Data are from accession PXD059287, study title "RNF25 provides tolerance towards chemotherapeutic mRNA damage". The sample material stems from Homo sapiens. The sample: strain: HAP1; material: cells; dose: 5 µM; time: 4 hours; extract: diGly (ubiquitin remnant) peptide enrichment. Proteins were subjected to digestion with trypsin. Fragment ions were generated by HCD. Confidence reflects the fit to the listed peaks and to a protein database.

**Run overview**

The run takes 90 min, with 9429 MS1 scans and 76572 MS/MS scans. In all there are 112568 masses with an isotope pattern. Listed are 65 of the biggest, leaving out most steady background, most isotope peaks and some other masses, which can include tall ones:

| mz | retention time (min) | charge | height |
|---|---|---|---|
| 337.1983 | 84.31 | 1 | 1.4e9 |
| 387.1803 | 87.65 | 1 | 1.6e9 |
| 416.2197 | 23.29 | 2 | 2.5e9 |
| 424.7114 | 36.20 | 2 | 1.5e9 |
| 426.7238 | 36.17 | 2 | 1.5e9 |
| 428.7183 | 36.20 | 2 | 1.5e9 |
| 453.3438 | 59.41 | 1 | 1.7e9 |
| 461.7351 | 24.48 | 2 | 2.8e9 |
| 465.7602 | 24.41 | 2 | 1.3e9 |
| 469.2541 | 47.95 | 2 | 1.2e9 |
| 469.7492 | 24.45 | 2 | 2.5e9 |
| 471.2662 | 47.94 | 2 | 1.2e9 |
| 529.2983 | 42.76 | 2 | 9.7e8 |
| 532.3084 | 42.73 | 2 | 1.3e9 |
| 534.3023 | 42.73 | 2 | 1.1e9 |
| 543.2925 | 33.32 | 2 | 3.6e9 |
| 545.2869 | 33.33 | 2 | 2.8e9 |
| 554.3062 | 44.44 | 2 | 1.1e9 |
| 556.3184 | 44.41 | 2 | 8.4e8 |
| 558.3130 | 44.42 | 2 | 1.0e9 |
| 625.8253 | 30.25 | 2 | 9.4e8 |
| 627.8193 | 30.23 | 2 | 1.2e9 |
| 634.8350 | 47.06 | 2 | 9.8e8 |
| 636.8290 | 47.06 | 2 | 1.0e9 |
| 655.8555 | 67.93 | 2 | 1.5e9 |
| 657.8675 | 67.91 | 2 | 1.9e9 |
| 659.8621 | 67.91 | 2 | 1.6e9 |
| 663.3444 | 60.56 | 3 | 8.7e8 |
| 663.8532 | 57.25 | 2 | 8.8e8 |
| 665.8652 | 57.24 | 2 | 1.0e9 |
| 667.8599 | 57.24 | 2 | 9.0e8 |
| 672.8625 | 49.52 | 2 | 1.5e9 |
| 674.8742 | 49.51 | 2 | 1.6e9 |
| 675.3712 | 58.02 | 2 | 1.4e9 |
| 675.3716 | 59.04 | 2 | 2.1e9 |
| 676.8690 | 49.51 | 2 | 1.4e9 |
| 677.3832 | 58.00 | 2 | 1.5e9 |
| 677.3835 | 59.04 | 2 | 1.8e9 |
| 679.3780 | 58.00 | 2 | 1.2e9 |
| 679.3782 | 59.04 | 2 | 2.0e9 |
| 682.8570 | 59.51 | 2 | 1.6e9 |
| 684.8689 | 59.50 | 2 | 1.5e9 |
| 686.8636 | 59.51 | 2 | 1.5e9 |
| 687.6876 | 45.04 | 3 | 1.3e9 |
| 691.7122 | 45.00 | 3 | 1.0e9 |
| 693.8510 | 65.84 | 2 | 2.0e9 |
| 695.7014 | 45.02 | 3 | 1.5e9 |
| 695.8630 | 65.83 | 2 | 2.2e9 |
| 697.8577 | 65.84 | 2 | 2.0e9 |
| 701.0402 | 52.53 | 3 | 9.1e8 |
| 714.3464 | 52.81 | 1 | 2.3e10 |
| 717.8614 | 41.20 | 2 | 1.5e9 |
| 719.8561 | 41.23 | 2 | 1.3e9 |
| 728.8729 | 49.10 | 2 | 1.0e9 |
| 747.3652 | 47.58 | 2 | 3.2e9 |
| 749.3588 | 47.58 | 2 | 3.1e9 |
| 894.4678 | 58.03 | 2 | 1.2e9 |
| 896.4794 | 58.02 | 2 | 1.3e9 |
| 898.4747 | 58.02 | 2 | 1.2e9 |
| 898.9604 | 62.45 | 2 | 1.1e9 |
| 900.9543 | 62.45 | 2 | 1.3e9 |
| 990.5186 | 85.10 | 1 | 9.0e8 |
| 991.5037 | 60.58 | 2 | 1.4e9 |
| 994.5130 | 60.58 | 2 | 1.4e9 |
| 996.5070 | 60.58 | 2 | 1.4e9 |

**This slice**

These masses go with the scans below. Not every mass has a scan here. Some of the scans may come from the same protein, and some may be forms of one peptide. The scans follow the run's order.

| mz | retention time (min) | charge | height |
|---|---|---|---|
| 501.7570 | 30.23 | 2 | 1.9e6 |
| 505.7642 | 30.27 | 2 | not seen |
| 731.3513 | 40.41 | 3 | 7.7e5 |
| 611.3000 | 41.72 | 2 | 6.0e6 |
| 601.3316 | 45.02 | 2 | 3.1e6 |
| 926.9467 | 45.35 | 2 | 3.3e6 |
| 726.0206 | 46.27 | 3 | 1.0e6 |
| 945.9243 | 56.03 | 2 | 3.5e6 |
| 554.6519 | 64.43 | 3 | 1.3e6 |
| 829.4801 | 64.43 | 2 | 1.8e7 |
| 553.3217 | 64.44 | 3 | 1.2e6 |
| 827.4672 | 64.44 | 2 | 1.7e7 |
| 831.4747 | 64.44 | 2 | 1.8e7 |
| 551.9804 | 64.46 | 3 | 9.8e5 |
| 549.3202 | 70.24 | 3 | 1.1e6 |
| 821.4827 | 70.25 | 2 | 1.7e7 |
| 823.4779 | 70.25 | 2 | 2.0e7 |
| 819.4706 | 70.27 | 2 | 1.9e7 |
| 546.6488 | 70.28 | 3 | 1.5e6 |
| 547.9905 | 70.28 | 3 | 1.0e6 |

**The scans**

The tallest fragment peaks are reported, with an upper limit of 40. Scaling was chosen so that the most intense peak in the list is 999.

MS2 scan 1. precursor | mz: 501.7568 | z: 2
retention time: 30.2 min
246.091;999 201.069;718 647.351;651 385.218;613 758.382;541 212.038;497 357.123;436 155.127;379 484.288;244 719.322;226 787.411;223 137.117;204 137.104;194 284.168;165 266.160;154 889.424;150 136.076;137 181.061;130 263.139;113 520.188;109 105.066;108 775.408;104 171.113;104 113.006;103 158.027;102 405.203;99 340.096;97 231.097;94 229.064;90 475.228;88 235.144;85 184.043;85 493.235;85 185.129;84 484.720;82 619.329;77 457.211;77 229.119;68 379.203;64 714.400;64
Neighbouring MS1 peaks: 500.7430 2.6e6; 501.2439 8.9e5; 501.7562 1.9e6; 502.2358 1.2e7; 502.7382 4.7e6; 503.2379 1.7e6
Peak assignments:
405.20 y3 +EEK
719.32 y7
889.42 y9 +GL
171.11 b2 +LG
Candidate: LGLGEGAEEK, high
Protein: Regulator of chromosome condensation (RCC1, P18754)

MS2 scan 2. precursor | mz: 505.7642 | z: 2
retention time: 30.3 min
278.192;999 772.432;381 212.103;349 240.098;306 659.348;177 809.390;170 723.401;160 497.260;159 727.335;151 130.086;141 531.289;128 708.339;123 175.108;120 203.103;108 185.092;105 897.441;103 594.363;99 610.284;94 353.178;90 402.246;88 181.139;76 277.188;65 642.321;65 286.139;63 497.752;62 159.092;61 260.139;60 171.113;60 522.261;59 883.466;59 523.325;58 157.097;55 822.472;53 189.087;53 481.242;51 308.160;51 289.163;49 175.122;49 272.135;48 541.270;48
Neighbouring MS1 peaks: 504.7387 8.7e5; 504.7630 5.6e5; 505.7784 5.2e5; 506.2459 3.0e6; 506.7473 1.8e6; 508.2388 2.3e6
Relative to scan 1, this peptide measures about 8.01 Da heavier. Shared peaks include that scan's b2. Shifted by that mass: scan 1's y7 to 727.34, y9 to 897.44.
Peak assignments:
541.27 y5
727.34 y7 +GE
897.44 y9 +GL
171.11 b2 +LG
497.26 p-NH3^2
Candidate: LGLGEGAEEK[+8.0142], moderate
Protein: Regulator of chromosome condensation (RCC1, P18754), if the peptide is right

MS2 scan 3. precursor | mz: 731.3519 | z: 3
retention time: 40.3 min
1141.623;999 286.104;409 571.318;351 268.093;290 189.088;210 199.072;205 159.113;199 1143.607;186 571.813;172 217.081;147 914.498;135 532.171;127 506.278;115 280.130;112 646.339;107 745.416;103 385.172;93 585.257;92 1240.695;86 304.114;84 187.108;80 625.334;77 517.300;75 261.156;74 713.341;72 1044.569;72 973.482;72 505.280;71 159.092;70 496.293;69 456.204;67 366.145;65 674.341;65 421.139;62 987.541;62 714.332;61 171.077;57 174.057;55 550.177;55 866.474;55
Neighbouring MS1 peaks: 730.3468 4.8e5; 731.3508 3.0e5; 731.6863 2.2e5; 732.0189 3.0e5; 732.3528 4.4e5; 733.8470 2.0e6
Peak assignments:
517.30 y4
646.34 y5 +E
745.42 y6 +V
987.54 y7 +K[+114.0429]
1044.57 y8 +G
1141.62 y9 +P
571.32 y9^2
1240.70 y10 +V
217.08 b2 +DT
304.11 b3 +S
199.07 b2-H2O
286.10 b3-H2O
385.17 b4-H2O
189.09 a2
159.11 SV-CO internal
187.11 SV internal
421.14 GSEM[+15.9949] internal
625.33 PGK[+114.0429]VE internal
Candidate: DTSVEGSEM[+15.9949]VPGK[+114.0429]VELQEK, very high
Protein: Regulator of chromosome condensation (RCC1, P18754)

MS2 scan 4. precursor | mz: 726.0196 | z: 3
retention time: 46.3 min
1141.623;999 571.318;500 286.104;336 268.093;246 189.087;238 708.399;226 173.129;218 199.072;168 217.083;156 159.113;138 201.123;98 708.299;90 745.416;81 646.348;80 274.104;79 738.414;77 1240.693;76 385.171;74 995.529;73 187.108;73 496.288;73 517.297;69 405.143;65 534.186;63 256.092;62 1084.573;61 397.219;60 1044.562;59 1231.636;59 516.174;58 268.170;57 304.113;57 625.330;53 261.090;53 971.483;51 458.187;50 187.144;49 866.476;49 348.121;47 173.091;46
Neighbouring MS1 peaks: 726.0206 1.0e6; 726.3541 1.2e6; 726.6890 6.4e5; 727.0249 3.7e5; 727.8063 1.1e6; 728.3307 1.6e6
Compared with scan 3, this peptide measures about 16.00 Da lighter. Recurring here: that scan's b3, y4, y5, y6, y8, y9, y9^2 and y10.
Peak assignments:
517.30 y4
646.35 y5 +E
745.42 y6 +V
1044.56 y8 +GK[+114.0429]
1141.62 y9 +P
571.32 y9^2
1240.69 y10 +V
217.08 b2 +DT
304.11 b3 +S
971.48 y17-H2O^2
199.07 b2-H2O
286.10 b3-H2O
385.17 b4-H2O
189.09 a2
159.11 SV-CO internal
187.11 SV internal
256.09 EGS-H2O internal
261.09 EM internal
274.10 EGS internal
348.12 SEM internal
397.22 PGK[+114.0429] internal
405.14 GSEM internal
496.29 VPGK[+114.0429] internal
625.33 PGK[+114.0429]VE internal
738.41 PGK[+114.0429]VEL internal
Candidate: DTSVEGSEMVPGK[+114.0429]VELQEK, high
Protein: Regulator of chromosome condensation (RCC1, P18754)

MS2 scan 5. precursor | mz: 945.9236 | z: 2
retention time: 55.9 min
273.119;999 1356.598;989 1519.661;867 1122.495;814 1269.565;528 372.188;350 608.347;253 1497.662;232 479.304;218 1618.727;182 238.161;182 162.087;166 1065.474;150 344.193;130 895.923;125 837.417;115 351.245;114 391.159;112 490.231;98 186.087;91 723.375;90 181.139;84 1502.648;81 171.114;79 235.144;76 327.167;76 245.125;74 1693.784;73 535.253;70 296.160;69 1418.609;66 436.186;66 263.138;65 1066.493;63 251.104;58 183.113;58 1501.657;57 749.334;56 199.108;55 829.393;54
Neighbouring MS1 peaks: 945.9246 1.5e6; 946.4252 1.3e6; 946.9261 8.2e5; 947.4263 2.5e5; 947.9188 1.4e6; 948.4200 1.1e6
Peak assignments:
181.14 y1 +R[+6.0201]
238.16 y2 +G
351.25 y3 +L
479.30 y5 +GA
608.35 y6 +E
723.38 y7 +D
837.42 y8 +N
1065.47 y9 +C[+125.0477]
1122.50 y10 +G
1269.57 y11 +F
1356.60 y12 +S
1519.66 y13 +Y
1618.73 y14 +V
273.12 b3 +SGQ
372.19 b4 +V
535.25 b5 +Y
1501.66 y13-H2O
245.13 a3
344.19 a4
171.11 LG internal
186.09 GQ internal
235.14 VY-CO internal
251.10 YS internal
263.14 VY internal
1502.65 y13-H2O isotope
Candidate: SGQVYSFGC[+125.0477]NDEGALGR[+6.0201], high
Protein: Regulator of chromosome condensation (RCC1, P18754)

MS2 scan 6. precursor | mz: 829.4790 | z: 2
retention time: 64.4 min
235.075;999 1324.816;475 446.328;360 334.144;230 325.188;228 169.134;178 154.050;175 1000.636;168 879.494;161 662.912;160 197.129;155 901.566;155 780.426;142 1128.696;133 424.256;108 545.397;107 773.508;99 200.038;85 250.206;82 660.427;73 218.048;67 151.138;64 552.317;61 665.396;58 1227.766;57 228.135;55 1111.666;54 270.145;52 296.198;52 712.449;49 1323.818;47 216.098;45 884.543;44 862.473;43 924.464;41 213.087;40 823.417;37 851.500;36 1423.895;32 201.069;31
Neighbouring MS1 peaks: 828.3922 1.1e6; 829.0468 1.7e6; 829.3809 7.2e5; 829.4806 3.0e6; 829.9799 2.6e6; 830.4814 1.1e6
Peak assignments:
151.14 y1 +K[+4.0251]
250.21 y2 +V
446.33 y4 +PV
545.40 y5 +V
660.43 y6 +D
773.51 y7 +L
901.57 y8 +Q
1000.64 y9 +V
1128.70 y10 +Q
1227.77 y11 +V
1324.82 y12 +P
662.91 y12^2
1423.90 y13 +V
712.45 y13^2
235.08 b2 +SM[+15.9949]
334.14 b3 +V
884.54 y8-NH3
1111.67 y10-NH3
270.15 b3-CH4SO
169.13 VP-CO internal
197.13 VP internal
228.14 VQ internal
296.20 VPV internal
325.19 PVQ internal
424.26 VPVQ internal
552.32 PVQVQ internal
665.40 PVQVQL internal
Candidate: SM[+15.9949]VPVQVQLDVPVVK[+4.0251], very high
Protein: Regulator of chromosome condensation (RCC1, P18754)

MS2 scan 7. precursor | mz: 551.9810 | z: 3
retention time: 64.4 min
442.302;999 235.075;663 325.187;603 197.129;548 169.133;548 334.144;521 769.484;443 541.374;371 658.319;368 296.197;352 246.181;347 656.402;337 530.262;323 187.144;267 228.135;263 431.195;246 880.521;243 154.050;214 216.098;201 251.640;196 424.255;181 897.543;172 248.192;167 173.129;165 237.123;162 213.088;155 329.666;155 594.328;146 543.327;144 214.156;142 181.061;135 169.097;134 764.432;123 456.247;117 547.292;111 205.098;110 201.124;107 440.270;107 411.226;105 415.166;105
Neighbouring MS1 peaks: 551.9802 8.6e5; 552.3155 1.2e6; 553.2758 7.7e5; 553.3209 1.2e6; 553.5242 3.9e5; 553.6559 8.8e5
Compared with scan 6, the neutral mass is about 4.02 Da lighter. The peaks in common include scan 6's b2 and b3. Shifted by that mass: scan 6's y2 to 246.18, y4 to 442.30, y5 to 541.37, y6 to 656.40, y7 to 769.48.
Peak assignments:
246.18 y2 +VK
173.13 y3^2 +V
442.30 y4 +P
541.37 y5 +V
656.40 y6 +D
769.48 y7 +L
897.54 y8 +Q
235.08 b2 +SM[+15.9949]
334.14 b3 +V
431.20 b4 +P
530.26 b5 +V
658.32 b6 +Q
880.52 y8-NH3
440.27 y8-H2O^2
594.33 b6-CH4SO
169.13 VP-CO internal
197.13 VP internal
228.14 VQ internal
296.20 VPV internal
325.19 PVQ internal
411.23 DVPV internal
424.26 VPVQ internal
456.25 VQLD internal
Candidate: SM[+15.9949]VPVQVQLDVPVVK, very high
Protein: Regulator of chromosome condensation (RCC1, P18754)

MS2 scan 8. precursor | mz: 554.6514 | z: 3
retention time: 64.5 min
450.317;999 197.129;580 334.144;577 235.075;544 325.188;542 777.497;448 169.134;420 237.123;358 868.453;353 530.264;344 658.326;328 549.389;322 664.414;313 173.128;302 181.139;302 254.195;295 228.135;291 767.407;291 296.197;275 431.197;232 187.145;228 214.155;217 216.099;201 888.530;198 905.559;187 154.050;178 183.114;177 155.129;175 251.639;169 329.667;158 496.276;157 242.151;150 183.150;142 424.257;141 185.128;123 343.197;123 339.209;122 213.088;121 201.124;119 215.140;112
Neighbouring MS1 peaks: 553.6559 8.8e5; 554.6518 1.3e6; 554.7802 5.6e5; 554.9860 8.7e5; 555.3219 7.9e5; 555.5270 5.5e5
Compared with scan 7, the neutral mass is about 8.01 Da heavier. The peaks in common include that scan's b2, b3, b4, b5 and b6. Shifted by that mass: that scan's y2 to 254.20, y4 to 450.32, y5 to 549.39, y6 to 664.41, y7 to 777.50.
Peak assignments:
155.13 y1 +K[+8.0142]
254.20 y2 +V
450.32 y4 +PV
549.39 y5 +V
664.41 y6 +D
777.50 y7 +L
905.56 y8 +Q
235.08 b2 +SM[+15.9949]
334.14 b3 +V
431.20 b4 +P
530.26 b5 +V
658.33 b6 +Q
888.53 y8-NH3
169.13 VP-CO internal
197.13 VP internal
214.16 QL-CO internal
228.14 VQ internal
242.15 QL internal
296.20 VPV internal
325.19 PVQ internal
424.26 VPVQ internal
Candidate: SM[+15.9949]VPVQVQLDVPVVK[+8.0142], very high
Protein: Regulator of chromosome condensation (RCC1, P18754)

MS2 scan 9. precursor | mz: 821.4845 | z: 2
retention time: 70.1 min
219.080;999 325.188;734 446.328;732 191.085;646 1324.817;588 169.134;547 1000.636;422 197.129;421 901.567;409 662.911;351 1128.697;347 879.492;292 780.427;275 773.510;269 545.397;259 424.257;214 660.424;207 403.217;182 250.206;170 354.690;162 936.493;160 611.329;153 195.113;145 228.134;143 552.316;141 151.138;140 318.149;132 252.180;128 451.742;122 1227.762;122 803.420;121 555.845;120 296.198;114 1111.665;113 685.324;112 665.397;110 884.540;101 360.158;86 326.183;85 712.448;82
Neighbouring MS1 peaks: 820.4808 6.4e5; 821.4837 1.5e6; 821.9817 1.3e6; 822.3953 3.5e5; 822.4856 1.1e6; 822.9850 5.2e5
Compared with scan 6, the neutral mass is about 15.99 Da lighter. Shared peaks include scan 6's y7, y8, y9, y10, y11, y12, y12^2 and y13^2. Shifted by that mass: scan 6's b2 to 219.08, b3 to 318.15.
Peak assignments:
151.14 y1 +K[+4.0251]
250.21 y2 +V
446.33 y4 +PV
545.40 y5 +V
660.42 y6 +D
773.51 y7 +L
901.57 y8 +Q
1000.64 y9 +V
1128.70 y10 +Q
1227.76 y11 +V
1324.82 y12 +P
662.91 y12^2
712.45 y13^2 +V
219.08 b2 +SM
318.15 b3 +V
884.54 y8-NH3
1111.67 y10-NH3
555.85 y10-H2O^2
191.09 a2
169.13 VP-CO internal
197.13 VP internal
228.13 VQ internal
296.20 VPV internal
325.19 PVQ internal
424.26 VPVQ internal
552.32 PVQVQ internal
665.40 PVQVQL internal
Candidate: SMVPVQVQLDVPVVK[+4.0251], very high
Protein: Regulator of chromosome condensation (RCC1, P18754)

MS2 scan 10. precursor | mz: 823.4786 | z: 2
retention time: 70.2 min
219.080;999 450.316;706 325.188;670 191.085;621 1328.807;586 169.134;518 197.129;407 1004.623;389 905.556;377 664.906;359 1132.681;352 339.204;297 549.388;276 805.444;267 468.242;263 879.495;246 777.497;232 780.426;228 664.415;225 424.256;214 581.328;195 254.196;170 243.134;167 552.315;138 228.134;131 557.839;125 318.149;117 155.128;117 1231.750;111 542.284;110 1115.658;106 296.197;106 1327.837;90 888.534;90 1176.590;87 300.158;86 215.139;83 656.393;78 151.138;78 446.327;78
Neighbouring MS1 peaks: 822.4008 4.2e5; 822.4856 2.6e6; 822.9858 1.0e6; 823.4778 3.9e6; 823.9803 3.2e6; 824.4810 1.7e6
Against scan 8, this peptide measures about 15.99 Da lighter. Shared peaks include scan 8's y1, y2, y4, y5, y6, y7 and y8. Shifted by that mass: scan 8's b2 to 219.08, b3 to 318.15.
Peak assignments:
155.13 y1 +K[+8.0142]
254.20 y2 +V
450.32 y4 +PV
549.39 y5 +V
664.42 y6 +D
777.50 y7 +L
905.56 y8 +Q
1004.62 y9 +V
1132.68 y10 +Q
1231.75 y11 +V
1328.81 y12 +P
664.91 y12^2
219.08 b2 +SM
318.15 b3 +V
888.53 y8-NH3
1115.66 y10-NH3
557.84 y10-H2O^2
656.39 y12-NH3^2
191.09 a2
169.13 VP-CO internal
197.13 VP internal
228.13 VQ internal
296.20 VPV internal
325.19 PVQ internal
424.26 VPVQ internal
552.32 PVQVQ internal
Candidate: SMVPVQVQLDVPVVK[+8.0142], very high
Protein: Regulator of chromosome condensation (RCC1, P18754)

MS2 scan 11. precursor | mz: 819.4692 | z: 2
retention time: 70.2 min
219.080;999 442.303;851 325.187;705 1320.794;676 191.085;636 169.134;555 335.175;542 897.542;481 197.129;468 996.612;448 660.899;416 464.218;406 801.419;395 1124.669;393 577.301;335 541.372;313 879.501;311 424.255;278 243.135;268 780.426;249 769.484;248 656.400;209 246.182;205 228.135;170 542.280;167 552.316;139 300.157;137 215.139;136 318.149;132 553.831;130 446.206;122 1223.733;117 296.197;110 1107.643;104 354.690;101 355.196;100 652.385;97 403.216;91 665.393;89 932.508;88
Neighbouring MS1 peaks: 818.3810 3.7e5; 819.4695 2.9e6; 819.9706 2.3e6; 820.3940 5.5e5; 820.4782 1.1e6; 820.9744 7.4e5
Relative to scan 9, this peptide measures about 4.03 Da lighter. The peaks in common include scan 9's b2 and b3. Moved by the same mass: scan 9's y2 to 246.18, y4 to 442.30, y5 to 541.37, y6 to 656.40, y7 to 769.48.
Peak assignments:
246.18 y2 +VK
442.30 y4 +PV
541.37 y5 +V
656.40 y6 +D
769.48 y7 +L
897.54 y8 +Q
996.61 y9 +V
1124.67 y10 +Q
1223.73 y11 +V
1320.79 y12 +P
660.90 y12^2
219.08 b2 +SM
318.15 b3 +V
1107.64 y10-NH3
553.83 y10-H2O^2
652.39 y12-NH3^2
191.09 a2
169.13 VP-CO internal
197.13 VP internal
228.14 VQ internal
296.20 VPV internal
325.19 PVQ internal
424.26 VPVQ internal
552.32 PVQVQ internal
Candidate: SMVPVQVQLDVPVVK, very high
Protein: Regulator of chromosome condensation (RCC1, P18754)

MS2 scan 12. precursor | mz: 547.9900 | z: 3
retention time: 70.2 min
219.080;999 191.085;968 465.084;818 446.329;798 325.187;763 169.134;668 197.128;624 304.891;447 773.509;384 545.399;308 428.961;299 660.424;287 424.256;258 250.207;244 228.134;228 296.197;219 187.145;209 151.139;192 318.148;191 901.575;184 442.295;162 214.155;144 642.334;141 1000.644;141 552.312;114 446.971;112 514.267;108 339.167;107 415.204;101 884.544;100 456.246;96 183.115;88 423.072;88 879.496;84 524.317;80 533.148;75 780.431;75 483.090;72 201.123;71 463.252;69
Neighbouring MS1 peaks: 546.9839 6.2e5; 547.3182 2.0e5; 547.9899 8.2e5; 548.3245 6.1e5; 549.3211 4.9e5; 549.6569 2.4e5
Same neutral mass as scan 9, in a different charge state and at about the same time. The peaks in common include scan 9's y1, y2, y4, y5, y6, y7, y8 and y9.
Peak assignments:
151.14 y1 +K[+4.0251]
250.21 y2 +V
446.33 y4 +PV
545.40 y5 +V
660.42 y6 +D
773.51 y7 +L
901.58 y8 +Q
1000.64 y9 +V
219.08 b2 +SM
318.15 b3 +V
415.20 b4 +P
514.27 b5 +V
642.33 b6 +Q
884.54 y8-NH3
191.09 a2
169.13 VP-CO internal
197.13 VP internal
228.13 VQ internal
296.20 VPV internal
325.19 PVQ internal
424.26 VPVQ internal
456.25 VQLD internal
552.31 PVQVQ internal
Candidate: SMVPVQVQLDVPVVK[+4.0251], very high
Protein: Regulator of chromosome condensation (RCC1, P18754)

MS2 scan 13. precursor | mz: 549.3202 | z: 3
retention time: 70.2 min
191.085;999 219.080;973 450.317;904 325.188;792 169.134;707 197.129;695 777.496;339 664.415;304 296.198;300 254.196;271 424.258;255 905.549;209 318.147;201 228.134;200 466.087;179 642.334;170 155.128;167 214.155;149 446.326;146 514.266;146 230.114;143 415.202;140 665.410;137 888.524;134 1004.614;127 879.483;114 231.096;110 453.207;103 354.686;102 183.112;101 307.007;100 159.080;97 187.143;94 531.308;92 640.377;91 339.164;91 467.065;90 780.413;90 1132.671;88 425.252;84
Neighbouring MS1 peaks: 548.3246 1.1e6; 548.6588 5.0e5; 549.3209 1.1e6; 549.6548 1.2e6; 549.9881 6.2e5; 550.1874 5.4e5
Same neutral mass as scan 10, at another charge and at about the same time. Shared peaks include scan 10's y1, y2, y4, y6, y7, y8, y9 and y10.
Peak assignments:
155.13 y1 +K[+8.0142]
254.20 y2 +V
450.32 y4 +PV
664.42 y6 +DV
777.50 y7 +L
905.55 y8 +Q
1004.61 y9 +V
1132.67 y10 +Q
219.08 b2 +SM
318.15 b3 +V
415.20 b4 +P
514.27 b5 +V
642.33 b6 +Q
888.52 y8-NH3
191.09 a2
169.13 VP-CO internal
197.13 VP internal
228.13 VQ internal
296.20 VPV internal
325.19 PVQ internal
424.26 VPVQ internal
Candidate: SMVPVQVQLDVPVVK[+8.0142], very high
Protein: Regulator of chromosome condensation (RCC1, P18754)

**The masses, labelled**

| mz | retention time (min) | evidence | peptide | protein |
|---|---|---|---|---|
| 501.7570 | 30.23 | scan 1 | LGLGEGAEEK | RCC1 |
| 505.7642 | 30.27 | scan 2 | LGLGEGAEEK[+8.0142] (uncertain) | RCC1, if the peptide is right |
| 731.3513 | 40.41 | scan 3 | DTSVEGSEM[+15.9949]VPGK[+114.0429]VELQEK | RCC1 |
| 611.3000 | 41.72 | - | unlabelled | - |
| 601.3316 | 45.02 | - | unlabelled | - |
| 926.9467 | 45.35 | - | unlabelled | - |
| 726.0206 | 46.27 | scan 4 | DTSVEGSEMVPGK[+114.0429]VELQEK | RCC1 |
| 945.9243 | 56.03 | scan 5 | SGQVYSFGC[+125.0477]NDEGALGR[+6.0201] | RCC1 |
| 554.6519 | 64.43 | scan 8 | SM[+15.9949]VPVQVQLDVPVVK[+8.0142] | RCC1 |
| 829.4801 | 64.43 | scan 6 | SM[+15.9949]VPVQVQLDVPVVK[+4.0251] | RCC1 |
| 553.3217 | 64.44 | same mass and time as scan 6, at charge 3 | SM[+15.9949]VPVQVQLDVPVVK[+4.0251] | RCC1 |
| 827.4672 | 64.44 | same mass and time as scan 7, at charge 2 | SM[+15.9949]VPVQVQLDVPVVK | RCC1 |
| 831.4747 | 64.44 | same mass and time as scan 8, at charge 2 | SM[+15.9949]VPVQVQLDVPVVK[+8.0142] | RCC1 |
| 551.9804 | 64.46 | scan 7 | SM[+15.9949]VPVQVQLDVPVVK | RCC1 |
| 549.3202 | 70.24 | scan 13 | SMVPVQVQLDVPVVK[+8.0142] | RCC1 |
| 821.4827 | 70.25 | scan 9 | SMVPVQVQLDVPVVK[+4.0251] | RCC1 |
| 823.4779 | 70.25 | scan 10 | SMVPVQVQLDVPVVK[+8.0142] | RCC1 |
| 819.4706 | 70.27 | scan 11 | SMVPVQVQLDVPVVK | RCC1 |
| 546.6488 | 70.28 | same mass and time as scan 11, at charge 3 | SMVPVQVQLDVPVVK | RCC1 |
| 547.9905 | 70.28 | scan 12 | SMVPVQVQLDVPVVK[+4.0251] | RCC1 |

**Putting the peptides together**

- Scans 1, 3, 4, 5, 6, 7, 8, 9, 10, 11, 12 and 13: 4 peptides of Regulator of chromosome condensation (RCC1, P18754). These scans cover residues 85-120, 162-176 and 326-335 of its 421 residues. Scan 2 may belong here too.